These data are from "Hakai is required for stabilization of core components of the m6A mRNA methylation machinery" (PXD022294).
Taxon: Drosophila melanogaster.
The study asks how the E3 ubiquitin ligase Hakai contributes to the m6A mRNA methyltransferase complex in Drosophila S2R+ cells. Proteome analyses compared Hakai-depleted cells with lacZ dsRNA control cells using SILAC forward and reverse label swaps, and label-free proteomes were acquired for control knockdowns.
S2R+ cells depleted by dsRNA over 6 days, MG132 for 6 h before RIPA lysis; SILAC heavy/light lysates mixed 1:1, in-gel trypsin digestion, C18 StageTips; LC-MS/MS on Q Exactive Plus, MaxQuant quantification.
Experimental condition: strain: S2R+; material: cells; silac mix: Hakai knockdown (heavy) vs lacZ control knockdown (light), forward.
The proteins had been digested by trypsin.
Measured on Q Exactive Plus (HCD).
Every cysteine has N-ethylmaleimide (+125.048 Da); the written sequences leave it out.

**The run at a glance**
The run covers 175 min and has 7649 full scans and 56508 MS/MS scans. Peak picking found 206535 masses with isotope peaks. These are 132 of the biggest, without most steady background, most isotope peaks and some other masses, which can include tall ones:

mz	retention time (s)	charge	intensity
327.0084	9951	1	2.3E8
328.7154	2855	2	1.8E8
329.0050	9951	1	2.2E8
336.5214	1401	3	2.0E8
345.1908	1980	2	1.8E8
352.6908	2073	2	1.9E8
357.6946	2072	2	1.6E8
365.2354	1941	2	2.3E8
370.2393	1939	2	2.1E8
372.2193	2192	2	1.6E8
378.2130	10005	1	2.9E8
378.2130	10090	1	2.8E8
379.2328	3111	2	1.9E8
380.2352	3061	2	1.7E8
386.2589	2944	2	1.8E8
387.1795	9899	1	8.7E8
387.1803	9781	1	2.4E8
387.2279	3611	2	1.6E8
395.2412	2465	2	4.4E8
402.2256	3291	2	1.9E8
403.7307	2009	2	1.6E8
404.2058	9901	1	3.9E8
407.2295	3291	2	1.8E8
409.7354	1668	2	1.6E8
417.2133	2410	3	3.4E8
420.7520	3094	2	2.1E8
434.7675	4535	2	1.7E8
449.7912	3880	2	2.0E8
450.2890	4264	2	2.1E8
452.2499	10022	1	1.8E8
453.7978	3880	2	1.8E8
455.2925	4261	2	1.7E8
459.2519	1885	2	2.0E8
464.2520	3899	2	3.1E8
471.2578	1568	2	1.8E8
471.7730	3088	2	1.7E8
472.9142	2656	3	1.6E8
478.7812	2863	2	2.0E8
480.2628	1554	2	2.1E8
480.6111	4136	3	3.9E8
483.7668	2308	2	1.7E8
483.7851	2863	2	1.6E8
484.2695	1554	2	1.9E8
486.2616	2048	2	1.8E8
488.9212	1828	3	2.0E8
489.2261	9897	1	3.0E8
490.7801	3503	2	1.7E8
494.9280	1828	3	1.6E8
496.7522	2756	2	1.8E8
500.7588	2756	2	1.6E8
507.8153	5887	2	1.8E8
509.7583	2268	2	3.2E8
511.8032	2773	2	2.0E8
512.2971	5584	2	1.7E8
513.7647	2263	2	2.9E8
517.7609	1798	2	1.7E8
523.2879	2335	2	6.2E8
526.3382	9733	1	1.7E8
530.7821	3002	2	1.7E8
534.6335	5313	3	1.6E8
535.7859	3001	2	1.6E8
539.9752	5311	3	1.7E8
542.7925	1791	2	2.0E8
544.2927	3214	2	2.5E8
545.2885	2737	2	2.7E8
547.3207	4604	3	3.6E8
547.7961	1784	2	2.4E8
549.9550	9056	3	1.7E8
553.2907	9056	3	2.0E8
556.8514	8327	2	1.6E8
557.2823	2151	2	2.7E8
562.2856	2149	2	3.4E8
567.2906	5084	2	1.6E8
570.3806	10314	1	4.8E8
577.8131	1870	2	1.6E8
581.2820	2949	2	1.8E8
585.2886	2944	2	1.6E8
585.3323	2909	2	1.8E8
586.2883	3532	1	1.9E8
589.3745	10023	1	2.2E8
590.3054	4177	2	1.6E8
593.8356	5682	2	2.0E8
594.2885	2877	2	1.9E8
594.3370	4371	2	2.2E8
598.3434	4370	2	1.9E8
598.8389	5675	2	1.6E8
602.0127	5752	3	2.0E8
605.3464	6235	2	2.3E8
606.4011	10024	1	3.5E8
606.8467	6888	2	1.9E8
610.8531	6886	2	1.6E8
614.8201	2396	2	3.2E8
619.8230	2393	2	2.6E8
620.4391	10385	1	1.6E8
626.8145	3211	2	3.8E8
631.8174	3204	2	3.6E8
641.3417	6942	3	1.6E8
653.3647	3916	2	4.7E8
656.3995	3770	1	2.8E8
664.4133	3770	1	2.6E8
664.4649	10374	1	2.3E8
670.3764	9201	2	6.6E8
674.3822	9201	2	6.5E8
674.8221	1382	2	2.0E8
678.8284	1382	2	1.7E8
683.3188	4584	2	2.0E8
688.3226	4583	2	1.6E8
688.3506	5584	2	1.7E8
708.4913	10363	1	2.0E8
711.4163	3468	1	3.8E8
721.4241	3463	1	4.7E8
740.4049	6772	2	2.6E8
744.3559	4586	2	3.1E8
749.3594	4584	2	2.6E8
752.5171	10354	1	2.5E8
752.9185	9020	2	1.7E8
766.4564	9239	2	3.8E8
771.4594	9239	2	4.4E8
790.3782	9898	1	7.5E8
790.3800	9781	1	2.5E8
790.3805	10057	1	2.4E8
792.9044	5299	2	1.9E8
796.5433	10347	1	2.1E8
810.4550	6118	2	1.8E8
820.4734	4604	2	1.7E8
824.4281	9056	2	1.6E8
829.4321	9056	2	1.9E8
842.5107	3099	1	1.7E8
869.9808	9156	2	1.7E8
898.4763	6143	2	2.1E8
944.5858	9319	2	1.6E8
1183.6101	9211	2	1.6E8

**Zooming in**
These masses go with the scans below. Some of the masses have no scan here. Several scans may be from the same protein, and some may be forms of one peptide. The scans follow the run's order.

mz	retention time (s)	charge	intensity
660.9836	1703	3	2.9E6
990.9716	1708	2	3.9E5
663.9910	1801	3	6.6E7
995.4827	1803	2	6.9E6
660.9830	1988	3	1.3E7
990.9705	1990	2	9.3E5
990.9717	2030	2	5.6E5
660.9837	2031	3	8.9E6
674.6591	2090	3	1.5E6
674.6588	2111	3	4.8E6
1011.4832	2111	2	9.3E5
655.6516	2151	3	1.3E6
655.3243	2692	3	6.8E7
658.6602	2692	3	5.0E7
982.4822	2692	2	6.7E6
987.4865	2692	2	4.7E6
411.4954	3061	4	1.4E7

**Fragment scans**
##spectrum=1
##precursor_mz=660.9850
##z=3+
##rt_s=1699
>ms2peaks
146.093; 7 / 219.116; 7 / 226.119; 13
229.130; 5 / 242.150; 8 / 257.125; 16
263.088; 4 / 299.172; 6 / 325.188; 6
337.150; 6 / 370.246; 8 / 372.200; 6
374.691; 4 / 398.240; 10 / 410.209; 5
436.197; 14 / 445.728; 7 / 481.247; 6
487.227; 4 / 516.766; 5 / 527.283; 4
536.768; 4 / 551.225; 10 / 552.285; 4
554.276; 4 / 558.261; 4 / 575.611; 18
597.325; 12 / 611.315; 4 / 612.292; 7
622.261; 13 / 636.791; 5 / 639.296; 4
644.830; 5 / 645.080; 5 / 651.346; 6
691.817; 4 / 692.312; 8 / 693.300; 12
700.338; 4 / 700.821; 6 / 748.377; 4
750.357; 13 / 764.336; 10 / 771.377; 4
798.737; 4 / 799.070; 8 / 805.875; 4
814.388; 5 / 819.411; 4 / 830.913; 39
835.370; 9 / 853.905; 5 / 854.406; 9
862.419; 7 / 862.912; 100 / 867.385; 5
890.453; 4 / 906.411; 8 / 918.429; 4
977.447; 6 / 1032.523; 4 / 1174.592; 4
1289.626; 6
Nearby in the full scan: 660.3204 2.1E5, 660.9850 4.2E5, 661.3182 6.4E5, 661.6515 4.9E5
Sequence: GAQPQVQGTHAAAAAAN[+0.9840]NM[+15.9949]R
ID confidence: 98%
Also possible: none in contention
Source protein: Polyadenylate-binding protein (pAbp, P21187)
Labelled peaks: 226.119 [QP internal]; 229.130 [a3]; 257.125 [b3]; 325.188 [PQV internal]; 337.150 [b4-NH3]; 372.200 [y3-CH4SO]; 436.197 [y3]; 487.227 [y4-CH4SO]; 551.225 [y4]; 558.261 [y5-CH4SO]; 575.611 [y17(3+)]; 611.315 [PQVQGT internal]; 622.261 [y5]; 636.791 [y13(2+)]; 644.830 [b14(2+)]; 691.817 [y14-H2O(2+)]; 692.312 [y14-NH3(2+)]; 693.300 [y6]; 700.338 [y7-CH4SO]; 700.821 [y14(2+)]; 748.377 [b8-H2O]; 750.357 [y15(2+)]; 764.336 [y7]; 771.377 [y8-CH4SO]; 805.875 [y16-NH3(2+)]; 814.388 [y16(2+)]; 830.913 [y17-CH4SO(2+)]; 835.370 [y8]; 853.905 [y17-H2O(2+)]; 854.406 [y17-NH3(2+)]; 862.912 [y17(2+)]; 906.411 [y9]; 918.429 [y18-NH3(2+)]; 977.447 [y10]

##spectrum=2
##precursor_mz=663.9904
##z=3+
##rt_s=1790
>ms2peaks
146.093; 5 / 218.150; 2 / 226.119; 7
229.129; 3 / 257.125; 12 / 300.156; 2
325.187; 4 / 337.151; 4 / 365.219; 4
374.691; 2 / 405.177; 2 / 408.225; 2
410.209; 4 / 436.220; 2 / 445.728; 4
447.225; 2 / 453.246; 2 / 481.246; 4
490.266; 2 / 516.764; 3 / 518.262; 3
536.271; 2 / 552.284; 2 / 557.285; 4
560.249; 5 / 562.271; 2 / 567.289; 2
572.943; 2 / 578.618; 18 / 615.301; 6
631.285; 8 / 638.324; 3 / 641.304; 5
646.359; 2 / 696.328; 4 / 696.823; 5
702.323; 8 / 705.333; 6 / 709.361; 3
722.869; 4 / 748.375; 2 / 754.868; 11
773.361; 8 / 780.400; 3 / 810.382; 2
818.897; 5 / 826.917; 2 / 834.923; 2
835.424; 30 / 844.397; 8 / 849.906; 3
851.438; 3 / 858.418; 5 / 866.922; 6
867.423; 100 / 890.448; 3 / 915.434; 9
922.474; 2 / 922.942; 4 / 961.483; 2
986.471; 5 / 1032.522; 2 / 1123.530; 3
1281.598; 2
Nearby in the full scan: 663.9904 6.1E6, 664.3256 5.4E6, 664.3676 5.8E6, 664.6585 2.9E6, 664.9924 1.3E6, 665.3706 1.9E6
Against scan 1, this peptide measures about 9.02 Da heavier. Shared peaks include scan 1's b3. Shifted by that mass: that scan's y4 to 560.249, y5 to 631.285, y6 to 702.323, y7 to 773.361, y8 to 844.397.
Sequence: GAQPQVQGTHAAAAAANNM[+15.9949]R[+10.0083]
ID confidence: 99%
Also possible: none in contention
Source protein: Polyadenylate-binding protein (pAbp, P21187)
Labelled peaks: 226.119 [QP internal]; 229.129 [a3]; 257.125 [b3]; 325.187 [PQV internal]; 337.151 [b4-NH3]; 453.246 [QPQV internal]; 560.249 [y4]; 562.271 [y11(2+)]; 567.289 [y5-CH4SO]; 578.618 [y17(3+)]; 631.285 [y5]; 638.324 [y6-CH4SO]; 641.304 [y13(2+)]; 696.328 [y14-H2O(2+)]; 696.823 [y14-NH3(2+)]; 702.323 [y6]; 705.333 [y14(2+)]; 709.361 [b7]; 722.869 [y15-CH4SO(2+)]; 748.375 [b8-H2O]; 754.868 [y15(2+)]; 773.361 [y7]; 780.400 [y8-CH4SO]; 810.382 [y16-NH3(2+)]; 818.897 [y16(2+)]; 844.397 [y8]; 851.438 [y9-CH4SO]; 858.418 [y17-H2O(2+)]; 915.434 [y9]; 922.474 [y10-CH4SO]; 922.942 [y18-NH3(2+)]; 986.471 [y10]; 1123.530 [y11]; 1281.598 [y13]

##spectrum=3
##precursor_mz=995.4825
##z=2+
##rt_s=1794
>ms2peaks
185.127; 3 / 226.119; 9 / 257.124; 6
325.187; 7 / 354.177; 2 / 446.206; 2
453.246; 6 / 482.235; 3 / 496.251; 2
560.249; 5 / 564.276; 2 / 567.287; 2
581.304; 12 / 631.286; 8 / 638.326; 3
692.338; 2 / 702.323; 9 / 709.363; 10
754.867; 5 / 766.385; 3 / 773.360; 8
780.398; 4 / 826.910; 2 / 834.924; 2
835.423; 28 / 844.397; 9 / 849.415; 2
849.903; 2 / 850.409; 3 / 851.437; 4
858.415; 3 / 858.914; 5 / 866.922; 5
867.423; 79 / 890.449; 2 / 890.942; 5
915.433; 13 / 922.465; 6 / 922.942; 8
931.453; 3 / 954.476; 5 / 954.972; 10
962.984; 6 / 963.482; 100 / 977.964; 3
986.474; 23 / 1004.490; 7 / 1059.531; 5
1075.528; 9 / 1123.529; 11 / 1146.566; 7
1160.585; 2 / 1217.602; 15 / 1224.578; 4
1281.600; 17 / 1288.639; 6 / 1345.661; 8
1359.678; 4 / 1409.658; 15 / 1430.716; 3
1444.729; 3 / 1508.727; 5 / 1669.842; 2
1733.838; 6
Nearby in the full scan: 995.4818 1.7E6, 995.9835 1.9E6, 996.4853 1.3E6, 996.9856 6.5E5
Same neutral mass as scan 2, at another charge and at about the same time. Recurring here: scan 2's y6, y7, y8, y9, y10, y11, y13 and y15(2+).
Sequence: GAQPQVQGTHAAAAAANNM[+15.9949]R[+10.0083]
ID confidence: 99%
Also possible: none in contention
Source protein: Polyadenylate-binding protein (pAbp, P21187)
Labelled peaks: 185.127 [y1]; 226.119 [QP internal]; 257.124 [b3]; 325.187 [PQV internal]; 354.177 [b4]; 446.206 [y3]; 453.246 [QPQV internal]; 482.235 [b5]; 496.251 [y4-CH4SO]; 560.249 [y4]; 564.276 [b6-NH3]; 567.287 [y5-CH4SO]; 581.304 [b6]; 631.286 [y5]; 638.326 [y6-CH4SO]; 692.338 [b7-NH3]; 702.323 [y6]; 709.363 [b7]; 754.867 [y15(2+)]; 766.385 [b8]; 773.360 [y7]; 780.398 [y8-CH4SO]; 844.397 [y8]; 849.415 [b9-H2O]; 850.409 [b9-NH3]; 851.437 [y9-CH4SO]; 858.415 [y17-H2O(2+)]; 858.914 [y17-NH3(2+)]; 915.433 [y9]; 922.942 [y18-NH3(2+)]; 931.453 [y18(2+)]; 963.482 [parent-CH4SO(2+)]; 986.474 [y10]; 1004.490 [b10]; 1059.531 [y11-CH4SO]; 1075.528 [b11]; 1123.529 [y11]; 1146.566 [b12]; 1160.585 [y12-CH4SO]; 1217.602 [b13]; 1224.578 [y12]; 1281.600 [y13]; 1288.639 [b14]; 1345.661 [y14-CH4SO]; 1359.678 [b15]; 1409.658 [y14]; 1430.716 [b16]; 1444.729 [y15-CH4SO]; 1508.727 [y15]; 1669.842 [y17-CH4SO]; 1733.838 [y17]

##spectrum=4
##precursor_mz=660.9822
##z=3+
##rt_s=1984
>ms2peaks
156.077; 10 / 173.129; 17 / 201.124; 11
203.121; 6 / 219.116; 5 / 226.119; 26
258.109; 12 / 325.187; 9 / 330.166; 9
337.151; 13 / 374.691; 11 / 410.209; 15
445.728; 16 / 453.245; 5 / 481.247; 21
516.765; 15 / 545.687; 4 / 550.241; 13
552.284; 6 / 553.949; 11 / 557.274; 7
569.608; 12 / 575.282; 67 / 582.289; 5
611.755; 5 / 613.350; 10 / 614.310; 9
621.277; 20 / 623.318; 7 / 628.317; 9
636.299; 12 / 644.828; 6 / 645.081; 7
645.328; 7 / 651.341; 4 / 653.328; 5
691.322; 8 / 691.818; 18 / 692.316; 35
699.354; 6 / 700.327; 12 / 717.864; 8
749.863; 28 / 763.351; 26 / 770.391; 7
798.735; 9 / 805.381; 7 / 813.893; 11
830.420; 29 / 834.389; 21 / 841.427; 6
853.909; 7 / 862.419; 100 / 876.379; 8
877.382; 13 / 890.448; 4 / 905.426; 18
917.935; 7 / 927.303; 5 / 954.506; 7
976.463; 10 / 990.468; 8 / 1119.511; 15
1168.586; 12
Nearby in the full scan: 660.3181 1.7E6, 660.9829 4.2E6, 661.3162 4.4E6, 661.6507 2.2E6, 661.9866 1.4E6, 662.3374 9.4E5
Sequence: GAQ[+0.9840]PQVQGTHAAAAAANNM[+15.9949]R
ID confidence: 95%
Also possible: none in contention
Source protein: Polyadenylate-binding protein (pAbp, P21187)
Labelled peaks: 226.119 [PQ internal]; 258.109 [b3]; 325.187 [PQV internal]; 337.151 [b4-H2O]; 453.245 [PQVQ internal]; 550.241 [y4]; 575.282 [y17(3+)]; 582.289 [b6]; 621.277 [y5]; 628.317 [y6-CH4SO]; 636.299 [y13(2+)]; 691.322 [y14-H2O(2+)]; 691.818 [y14-NH3(2+)]; 692.316 [y6]; 699.354 [y7-CH4SO]; 700.327 [y14(2+)]; 717.864 [y15-CH4SO(2+)]; 749.863 [y15(2+)]; 763.351 [y7]; 770.391 [y8-CH4SO]; 805.381 [y16-NH3(2+)]; 813.893 [y16(2+)]; 830.420 [y17-CH4SO(2+)]; 834.389 [y8]; 841.427 [y9-CH4SO]; 853.909 [y17-NH3(2+)]; 862.419 [y17(2+)]; 905.426 [y9]; 917.935 [y18-H2O(2+)]; 976.463 [y10]

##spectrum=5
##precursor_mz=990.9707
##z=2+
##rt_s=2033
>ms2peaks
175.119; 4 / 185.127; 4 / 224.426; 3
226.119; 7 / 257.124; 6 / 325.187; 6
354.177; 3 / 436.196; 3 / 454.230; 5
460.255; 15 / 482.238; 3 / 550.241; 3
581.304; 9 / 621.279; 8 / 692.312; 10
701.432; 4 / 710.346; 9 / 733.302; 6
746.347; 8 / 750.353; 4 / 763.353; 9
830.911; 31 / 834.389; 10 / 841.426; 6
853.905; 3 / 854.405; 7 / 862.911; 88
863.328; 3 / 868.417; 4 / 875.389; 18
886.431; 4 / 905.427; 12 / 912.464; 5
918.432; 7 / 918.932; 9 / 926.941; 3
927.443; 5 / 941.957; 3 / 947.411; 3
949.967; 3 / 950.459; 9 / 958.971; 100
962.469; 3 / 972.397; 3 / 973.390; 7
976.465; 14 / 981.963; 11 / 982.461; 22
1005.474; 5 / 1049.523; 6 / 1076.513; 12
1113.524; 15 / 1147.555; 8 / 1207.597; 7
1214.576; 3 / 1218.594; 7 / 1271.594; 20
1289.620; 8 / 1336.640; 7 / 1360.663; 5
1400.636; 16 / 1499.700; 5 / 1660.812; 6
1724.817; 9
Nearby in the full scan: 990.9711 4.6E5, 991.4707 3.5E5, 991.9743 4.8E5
The same neutral mass as scan 4, in a different charge state. A modification may sit on another residue here, which would move the fragments between the two sites. Shared peaks include that scan's y4, y5, y6, y7, y8, y9 and y10.
Sequence: GAQPQVQ[+0.9840]GTHAAAAAANNM[+15.9949]R
ID confidence: 99%
Also possible: none in contention
Source protein: Polyadenylate-binding protein (pAbp, P21187)
Labelled peaks: 175.119 [y1]; 226.119 [QP internal]; 257.124 [b3]; 325.187 [PQV internal]; 354.177 [b4]; 436.196 [y3]; 454.230 [PQVQ[+0.9840] internal]; 482.238 [b5]; 550.241 [y4]; 581.304 [b6]; 621.279 [y5]; 692.312 [y6]; 710.346 [b7]; 750.353 [y15(2+)]; 763.353 [y7]; 830.911 [y17-CH4SO(2+)]; 834.389 [y8]; 841.426 [y9-CH4SO]; 853.905 [y17-H2O(2+)]; 854.405 [y17-NH3(2+)]; 862.911 [y17(2+)]; 868.417 [b9]; 905.427 [y9]; 912.464 [y10-CH4SO]; 918.432 [y18-NH3(2+)]; 918.932 [y18-NH3(2+) 13C]; 926.941 [y18(2+)]; 927.443 [y18(2+) 13C]; 958.971 [parent-CH4SO(2+)]; 962.469 [y19(2+)]; 976.465 [y10]; 981.963 [parent-H2O(2+)]; 982.461 [parent-NH3(2+)]; 1005.474 [b10]; 1049.523 [y11-CH4SO]; 1076.513 [b11]; 1113.524 [y11]; 1147.555 [b12]; 1207.597 [y13-CH4SO]; 1214.576 [y12]; 1218.594 [b13]; 1271.594 [y13]; 1289.620 [b14]; 1336.640 [y14-CH4SO]; 1360.663 [b15]; 1400.636 [y14]; 1499.700 [y15]; 1660.812 [y17-CH4SO]; 1724.817 [y17]

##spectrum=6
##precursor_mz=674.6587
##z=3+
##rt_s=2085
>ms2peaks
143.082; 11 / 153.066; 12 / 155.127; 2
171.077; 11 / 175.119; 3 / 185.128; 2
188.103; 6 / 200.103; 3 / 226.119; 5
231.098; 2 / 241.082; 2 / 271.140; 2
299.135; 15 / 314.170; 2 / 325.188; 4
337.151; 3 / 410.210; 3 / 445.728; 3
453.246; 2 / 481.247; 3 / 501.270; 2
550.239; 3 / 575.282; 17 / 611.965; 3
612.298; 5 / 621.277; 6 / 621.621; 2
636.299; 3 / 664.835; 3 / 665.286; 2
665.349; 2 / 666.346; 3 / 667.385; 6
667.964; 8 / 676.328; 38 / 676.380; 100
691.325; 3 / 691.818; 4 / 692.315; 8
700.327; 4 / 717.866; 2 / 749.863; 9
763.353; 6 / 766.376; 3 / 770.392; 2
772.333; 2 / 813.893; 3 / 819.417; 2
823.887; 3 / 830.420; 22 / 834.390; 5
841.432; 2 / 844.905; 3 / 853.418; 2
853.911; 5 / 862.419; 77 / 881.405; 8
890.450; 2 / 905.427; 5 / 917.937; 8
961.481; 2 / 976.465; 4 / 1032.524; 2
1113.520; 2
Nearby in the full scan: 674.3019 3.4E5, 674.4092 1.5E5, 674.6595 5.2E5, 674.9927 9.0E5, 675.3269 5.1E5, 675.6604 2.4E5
Compared with scan 5, this peptide measures about 41.03 Da heavier. Shared peaks include that scan's y4, y5, y6, y7, y8, y9, y10 and y11.
Sequence: [+42.0106]-GAQPQVQGTHAAAAAANNM[+15.9949]R
ID confidence: 85%
Also possible: none in contention
Source protein: Polyadenylate-binding protein (pAbp, P21187)
Labelled peaks: 143.082 [a2]; 153.066 [b2-H2O]; 171.077 [b2]; 175.119 [y1]; 200.103 [AQ internal]; 226.119 [QP internal]; 271.140 [a3]; 299.135 [b3]; 325.188 [PQV internal]; 453.246 [QPQV internal]; 550.239 [y4]; 575.282 [y17(3+)]; 621.277 [y5]; 636.299 [y13(2+)]; 691.325 [y14-H2O(2+)]; 691.818 [y14-NH3(2+)]; 692.315 [y6]; 700.327 [y14(2+)]; 717.866 [y15-CH4SO(2+)]; 749.863 [y15(2+)]; 763.353 [y7]; 770.392 [y8-CH4SO]; 813.893 [y16(2+)]; 830.420 [y17-CH4SO(2+)]; 834.390 [y8]; 841.432 [y9-CH4SO]; 853.418 [y17-H2O(2+)]; 853.911 [y17-NH3(2+)]; 862.419 [y17(2+)]; 905.427 [y9]; 917.937 [y18-NH3(2+)]; 976.465 [y10]; 1113.520 [y11]

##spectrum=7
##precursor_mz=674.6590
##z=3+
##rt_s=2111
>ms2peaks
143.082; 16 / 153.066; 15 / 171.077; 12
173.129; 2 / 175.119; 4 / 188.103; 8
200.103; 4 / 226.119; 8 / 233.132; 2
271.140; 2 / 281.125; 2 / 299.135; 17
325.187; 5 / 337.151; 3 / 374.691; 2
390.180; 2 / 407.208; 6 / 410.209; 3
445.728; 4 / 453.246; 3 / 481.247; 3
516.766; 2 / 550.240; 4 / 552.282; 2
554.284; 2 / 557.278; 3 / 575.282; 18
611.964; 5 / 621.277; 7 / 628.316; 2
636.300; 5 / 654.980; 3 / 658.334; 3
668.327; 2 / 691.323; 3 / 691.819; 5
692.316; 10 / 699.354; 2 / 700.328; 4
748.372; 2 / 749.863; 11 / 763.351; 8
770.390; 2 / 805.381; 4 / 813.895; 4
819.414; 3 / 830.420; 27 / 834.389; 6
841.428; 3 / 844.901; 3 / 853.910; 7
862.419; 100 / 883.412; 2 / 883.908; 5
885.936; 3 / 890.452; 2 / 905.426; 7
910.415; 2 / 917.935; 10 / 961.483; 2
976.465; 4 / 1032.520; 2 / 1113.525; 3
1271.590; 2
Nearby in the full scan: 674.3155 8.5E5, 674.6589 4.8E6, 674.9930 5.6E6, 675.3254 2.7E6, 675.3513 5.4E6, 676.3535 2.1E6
Same precursor as scan 6 and at about the same time. Recurring here: that scan's y10, y11, y13(2+), y14(2+), y15(2+), y16(2+), y17(2+) and y17(3+).
Sequence: [+42.0106]-GAQPQVQGTHAAAAAANNM[+15.9949]R
ID confidence: 85%
Also possible: none in contention
Source protein: Polyadenylate-binding protein (pAbp, P21187)
Labelled peaks: 143.082 [a2]; 153.066 [b2-H2O]; 171.077 [b2]; 175.119 [y1]; 200.103 [AQ internal]; 226.119 [QP internal]; 271.140 [a3]; 281.125 [b3-H2O]; 299.135 [b3]; 325.187 [PQV internal]; 453.246 [QPQV internal]; 550.240 [y4]; 557.278 [y5-CH4SO]; 575.282 [y17(3+)]; 621.277 [y5]; 628.316 [y6-CH4SO]; 636.300 [y13(2+)]; 668.327 [y14-CH4SO(2+)]; 691.323 [y14-H2O(2+)]; 691.819 [y14-NH3(2+)]; 692.316 [y6]; 699.354 [y7-CH4SO]; 700.328 [y14(2+)]; 749.863 [y15(2+)]; 763.351 [y7]; 770.390 [y8-CH4SO]; 805.381 [y16-NH3(2+)]; 813.895 [y16(2+)]; 830.420 [y17-CH4SO(2+)]; 834.389 [y8]; 841.428 [y9-CH4SO]; 853.910 [y17-NH3(2+)]; 862.419 [y17(2+)]; 905.426 [y9]; 917.935 [y18-NH3(2+)]; 976.465 [y10]; 1113.525 [y11]; 1271.590 [y13]

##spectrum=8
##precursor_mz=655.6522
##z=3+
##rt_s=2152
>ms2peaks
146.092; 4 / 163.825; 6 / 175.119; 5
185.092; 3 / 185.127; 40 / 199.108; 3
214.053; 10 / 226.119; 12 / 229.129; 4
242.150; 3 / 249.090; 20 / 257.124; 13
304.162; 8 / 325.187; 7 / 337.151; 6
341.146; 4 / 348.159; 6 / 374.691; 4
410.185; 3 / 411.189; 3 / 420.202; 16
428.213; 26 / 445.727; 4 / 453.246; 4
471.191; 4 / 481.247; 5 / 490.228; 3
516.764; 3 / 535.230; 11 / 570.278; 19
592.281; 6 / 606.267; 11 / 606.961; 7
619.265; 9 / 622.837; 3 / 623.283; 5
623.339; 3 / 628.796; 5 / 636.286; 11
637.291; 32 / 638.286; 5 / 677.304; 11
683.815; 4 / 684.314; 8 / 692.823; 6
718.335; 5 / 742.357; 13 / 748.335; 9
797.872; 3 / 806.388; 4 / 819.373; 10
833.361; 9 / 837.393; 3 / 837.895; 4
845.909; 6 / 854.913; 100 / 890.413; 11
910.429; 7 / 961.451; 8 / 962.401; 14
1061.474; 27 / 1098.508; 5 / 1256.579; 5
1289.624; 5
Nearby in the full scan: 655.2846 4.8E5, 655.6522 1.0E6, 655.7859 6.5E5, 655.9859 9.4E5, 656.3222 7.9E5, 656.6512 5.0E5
Against scan 5, the neutral mass is about 15.99 Da lighter. The peaks in common include that scan's b3 and y1. Shifted by that mass, divided by the ion's charge: that scan's y3 to 420.202, y15(2+) to 742.357, y17(2+) to 854.913.
Sequence: GAQPQVQGTHAAAAAAN[+0.9840]NMR
ID confidence: 98%
Also possible: none in contention
Source protein: Polyadenylate-binding protein (pAbp, P21187)
Labelled peaks: 175.119 [y1]; 226.119 [QP internal]; 229.129 [a3]; 257.124 [b3]; 325.187 [PQV internal]; 337.151 [b4-NH3]; 420.202 [y3]; 453.246 [QPQV internal]; 535.230 [y4]; 570.278 [y17(3+)]; 606.267 [y5]; 628.796 [y13(2+)]; 677.304 [y6]; 683.815 [y14-H2O(2+)]; 684.314 [y14-NH3(2+)]; 692.823 [y14(2+)]; 742.357 [y15(2+)]; 748.335 [y7]; 797.872 [y16-NH3(2+)]; 806.388 [y16(2+)]; 819.373 [y8]; 845.909 [y17-H2O(2+)]; 854.913 [y17(2+)]; 890.413 [y9]; 910.429 [y18-NH3(2+)]; 961.451 [y10]; 1098.508 [y11]; 1256.579 [y13]

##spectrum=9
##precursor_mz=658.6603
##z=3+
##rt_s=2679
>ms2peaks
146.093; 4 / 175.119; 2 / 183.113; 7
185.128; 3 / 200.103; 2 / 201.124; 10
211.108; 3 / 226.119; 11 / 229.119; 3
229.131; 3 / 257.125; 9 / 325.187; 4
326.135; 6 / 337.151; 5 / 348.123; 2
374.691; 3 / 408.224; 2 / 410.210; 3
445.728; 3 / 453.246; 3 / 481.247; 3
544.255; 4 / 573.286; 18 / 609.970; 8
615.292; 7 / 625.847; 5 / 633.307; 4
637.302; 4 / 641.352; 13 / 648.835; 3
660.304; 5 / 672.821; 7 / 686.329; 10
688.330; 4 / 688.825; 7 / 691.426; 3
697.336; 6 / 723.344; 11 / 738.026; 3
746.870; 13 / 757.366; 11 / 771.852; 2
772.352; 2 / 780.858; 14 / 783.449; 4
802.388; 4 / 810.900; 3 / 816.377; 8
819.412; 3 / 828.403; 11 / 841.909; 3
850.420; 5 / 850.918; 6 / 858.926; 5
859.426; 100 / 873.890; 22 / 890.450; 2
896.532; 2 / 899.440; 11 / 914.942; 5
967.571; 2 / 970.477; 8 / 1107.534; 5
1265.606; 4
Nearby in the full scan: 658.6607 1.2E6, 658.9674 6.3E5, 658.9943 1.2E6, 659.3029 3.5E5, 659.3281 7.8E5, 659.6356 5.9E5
Against scan 2, this peptide measures about 15.99 Da lighter. Recurring here: scan 2's b3. Shifted by that mass: that scan's y4 to 544.255, y5 to 615.292, y6 to 686.329, y7 to 757.366, y8 to 828.403.
Sequence: GAQPQVQGTHAAAAAANNMR[+10.0083]
ID confidence: 99%
Also possible: none in contention
Source protein: Polyadenylate-binding protein (pAbp, P21187)
Labelled peaks: 185.128 [y1]; 200.103 [AQ internal]; 226.119 [QP internal]; 229.131 [a3]; 257.125 [b3]; 325.187 [PQV internal]; 337.151 [b4-NH3]; 453.246 [QPQV internal]; 544.255 [y4]; 573.286 [y17(3+)]; 615.292 [y5]; 633.307 [y13(2+)]; 686.329 [y6]; 688.330 [y14-H2O(2+)]; 688.825 [y14-NH3(2+)]; 697.336 [y14(2+)]; 746.870 [y15(2+)]; 757.366 [y7]; 802.388 [y16-NH3(2+)]; 810.900 [y16(2+)]; 828.403 [y8]; 850.918 [y17-NH3(2+)]; 859.426 [y17(2+)]; 899.440 [y9]; 914.942 [y18-NH3(2+)]; 970.477 [y10]; 1107.534 [y11]; 1265.606 [y13]

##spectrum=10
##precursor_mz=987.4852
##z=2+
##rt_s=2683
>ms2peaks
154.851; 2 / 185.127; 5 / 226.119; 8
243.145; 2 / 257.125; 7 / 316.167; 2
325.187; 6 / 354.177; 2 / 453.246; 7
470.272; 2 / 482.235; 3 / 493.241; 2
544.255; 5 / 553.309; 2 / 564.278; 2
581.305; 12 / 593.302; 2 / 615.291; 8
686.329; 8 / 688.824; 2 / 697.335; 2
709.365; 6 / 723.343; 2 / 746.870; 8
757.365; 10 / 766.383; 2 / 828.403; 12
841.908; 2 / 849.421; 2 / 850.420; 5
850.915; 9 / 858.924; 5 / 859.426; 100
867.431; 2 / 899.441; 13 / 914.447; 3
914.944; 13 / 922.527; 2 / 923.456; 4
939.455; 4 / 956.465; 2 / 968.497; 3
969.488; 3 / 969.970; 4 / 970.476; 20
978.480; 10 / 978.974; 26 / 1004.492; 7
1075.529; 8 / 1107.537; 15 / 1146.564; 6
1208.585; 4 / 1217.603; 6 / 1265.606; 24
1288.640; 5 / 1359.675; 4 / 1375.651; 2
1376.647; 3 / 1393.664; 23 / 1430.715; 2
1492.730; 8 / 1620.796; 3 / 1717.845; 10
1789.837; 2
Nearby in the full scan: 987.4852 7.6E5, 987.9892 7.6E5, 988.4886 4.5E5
Same neutral mass as scan 9, at another charge and at about the same time. The peaks in common include scan 9's y8, y9, y10, y11, y13, y14(2+), y15(2+) and y17(2+).
Sequence: GAQPQVQGTHAAAAAANNMR[+10.0083]
ID confidence: 99%
Also possible: none in contention
Source protein: Polyadenylate-binding protein (pAbp, P21187)
Labelled peaks: 185.127 [y1]; 226.119 [QP internal]; 257.125 [b3]; 316.167 [y2]; 325.187 [PQV internal]; 354.177 [b4]; 453.246 [QPQV internal]; 482.235 [b5]; 544.255 [y4]; 553.309 [a6]; 564.278 [b6-NH3]; 581.305 [b6]; 615.291 [y5]; 686.329 [y6]; 688.824 [y14-NH3(2+)]; 697.335 [y14(2+)]; 709.365 [b7]; 746.870 [y15(2+)]; 757.365 [y7]; 766.383 [b8]; 828.403 [y8]; 849.421 [b9-H2O]; 850.915 [y17-NH3(2+)]; 859.426 [y17(2+)]; 867.431 [b9]; 899.441 [y9]; 914.447 [y18-H2O(2+)]; 914.944 [y18-NH3(2+)]; 923.456 [y18(2+)]; 970.476 [y10]; 978.480 [parent-H2O(2+)]; 978.974 [parent-NH3(2+)]; 1004.492 [b10]; 1075.529 [b11]; 1107.537 [y11]; 1146.564 [b12]; 1208.585 [y12]; 1217.603 [b13]; 1265.606 [y13]; 1288.640 [b14]; 1359.675 [b15]; 1375.651 [y14-H2O]; 1376.647 [y14-NH3]; 1393.664 [y14]; 1430.715 [b16]; 1492.730 [y15]; 1620.796 [y16]; 1717.845 [y17]; 1789.837 [b19]

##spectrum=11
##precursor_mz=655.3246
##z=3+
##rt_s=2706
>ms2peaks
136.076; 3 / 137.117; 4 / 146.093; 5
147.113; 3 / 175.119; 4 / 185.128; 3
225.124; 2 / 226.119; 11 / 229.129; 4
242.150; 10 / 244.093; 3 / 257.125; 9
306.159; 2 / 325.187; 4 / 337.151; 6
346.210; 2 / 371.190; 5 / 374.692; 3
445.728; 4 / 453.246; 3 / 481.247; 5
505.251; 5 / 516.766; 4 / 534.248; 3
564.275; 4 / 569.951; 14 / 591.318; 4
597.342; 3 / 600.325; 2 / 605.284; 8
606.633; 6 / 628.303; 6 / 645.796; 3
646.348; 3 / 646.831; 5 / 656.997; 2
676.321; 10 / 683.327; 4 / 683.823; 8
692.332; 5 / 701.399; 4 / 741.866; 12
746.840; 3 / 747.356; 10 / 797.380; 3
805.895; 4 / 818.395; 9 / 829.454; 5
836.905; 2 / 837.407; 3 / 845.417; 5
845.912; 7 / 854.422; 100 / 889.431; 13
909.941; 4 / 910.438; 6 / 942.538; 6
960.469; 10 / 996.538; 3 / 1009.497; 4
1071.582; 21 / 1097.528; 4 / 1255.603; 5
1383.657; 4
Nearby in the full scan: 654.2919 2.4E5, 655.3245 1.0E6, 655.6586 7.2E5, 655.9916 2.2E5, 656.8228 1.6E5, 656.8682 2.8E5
Compared with scan 8, the neutral mass is about 0.98 Da lighter. The peaks in common include that scan's b3 and y1. Moved by the same mass: scan 8's y4 to 534.248, y5 to 605.284, y6 to 676.321, y7 to 747.356, y8 to 818.395.
Sequence: GAQPQVQGTHAAAAAANNMR
ID confidence: 99%
Also possible: none in contention
Source protein: Polyadenylate-binding protein (pAbp, P21187)
Labelled peaks: 175.119 [y1]; 226.119 [QP internal]; 229.129 [a3]; 257.125 [b3]; 306.159 [y2]; 325.187 [PQV internal]; 337.151 [b4-NH3]; 453.246 [QPQV internal]; 534.248 [y4]; 564.275 [b6-NH3]; 569.951 [y17(3+)]; 605.284 [y5]; 628.303 [y13(2+)]; 676.321 [y6]; 683.327 [y14-H2O(2+)]; 683.823 [y14-NH3(2+)]; 692.332 [y14(2+)]; 741.866 [y15(2+)]; 747.356 [y7]; 797.380 [y16-NH3(2+)]; 805.895 [y16(2+)]; 818.395 [y8]; 845.417 [y17-H2O(2+)]; 845.912 [y17-NH3(2+)]; 854.422 [y17(2+)]; 889.431 [y9]; 909.941 [y18-NH3(2+)]; 910.438 [y18-NH3(2+) 13C]; 960.469 [y10]; 1097.528 [y11]; 1255.603 [y13]; 1383.657 [y14]

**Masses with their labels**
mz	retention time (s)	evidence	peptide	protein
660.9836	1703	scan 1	GAQPQVQGTHAAAAAAN[+0.9840]NM[+15.9949]R	pAbp
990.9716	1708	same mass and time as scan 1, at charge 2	GAQPQVQGTHAAAAAAN[+0.9840]NM[+15.9949]R	pAbp
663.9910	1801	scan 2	GAQPQVQGTHAAAAAANNM[+15.9949]R[+10.0083]	pAbp
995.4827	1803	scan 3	GAQPQVQGTHAAAAAANNM[+15.9949]R[+10.0083]	pAbp
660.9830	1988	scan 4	GAQ[+0.9840]PQVQGTHAAAAAANNM[+15.9949]R	pAbp
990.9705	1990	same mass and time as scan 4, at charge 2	GAQ[+0.9840]PQVQGTHAAAAAANNM[+15.9949]R	pAbp
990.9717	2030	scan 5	GAQPQVQ[+0.9840]GTHAAAAAANNM[+15.9949]R	pAbp
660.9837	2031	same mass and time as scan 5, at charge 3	GAQPQVQ[+0.9840]GTHAAAAAANNM[+15.9949]R	pAbp
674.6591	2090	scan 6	[+42.0106]-GAQPQVQGTHAAAAAANNM[+15.9949]R	pAbp
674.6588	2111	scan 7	[+42.0106]-GAQPQVQGTHAAAAAANNM[+15.9949]R	pAbp
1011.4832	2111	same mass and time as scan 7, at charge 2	[+42.0106]-GAQPQVQGTHAAAAAANNM[+15.9949]R	pAbp
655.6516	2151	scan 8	GAQPQVQGTHAAAAAAN[+0.9840]NMR	pAbp
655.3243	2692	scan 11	GAQPQVQGTHAAAAAANNMR	pAbp
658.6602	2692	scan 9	GAQPQVQGTHAAAAAANNMR[+10.0083]	pAbp
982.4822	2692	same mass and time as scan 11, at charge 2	GAQPQVQGTHAAAAAANNMR	pAbp
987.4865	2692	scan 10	GAQPQVQGTHAAAAAANNMR[+10.0083]	pAbp
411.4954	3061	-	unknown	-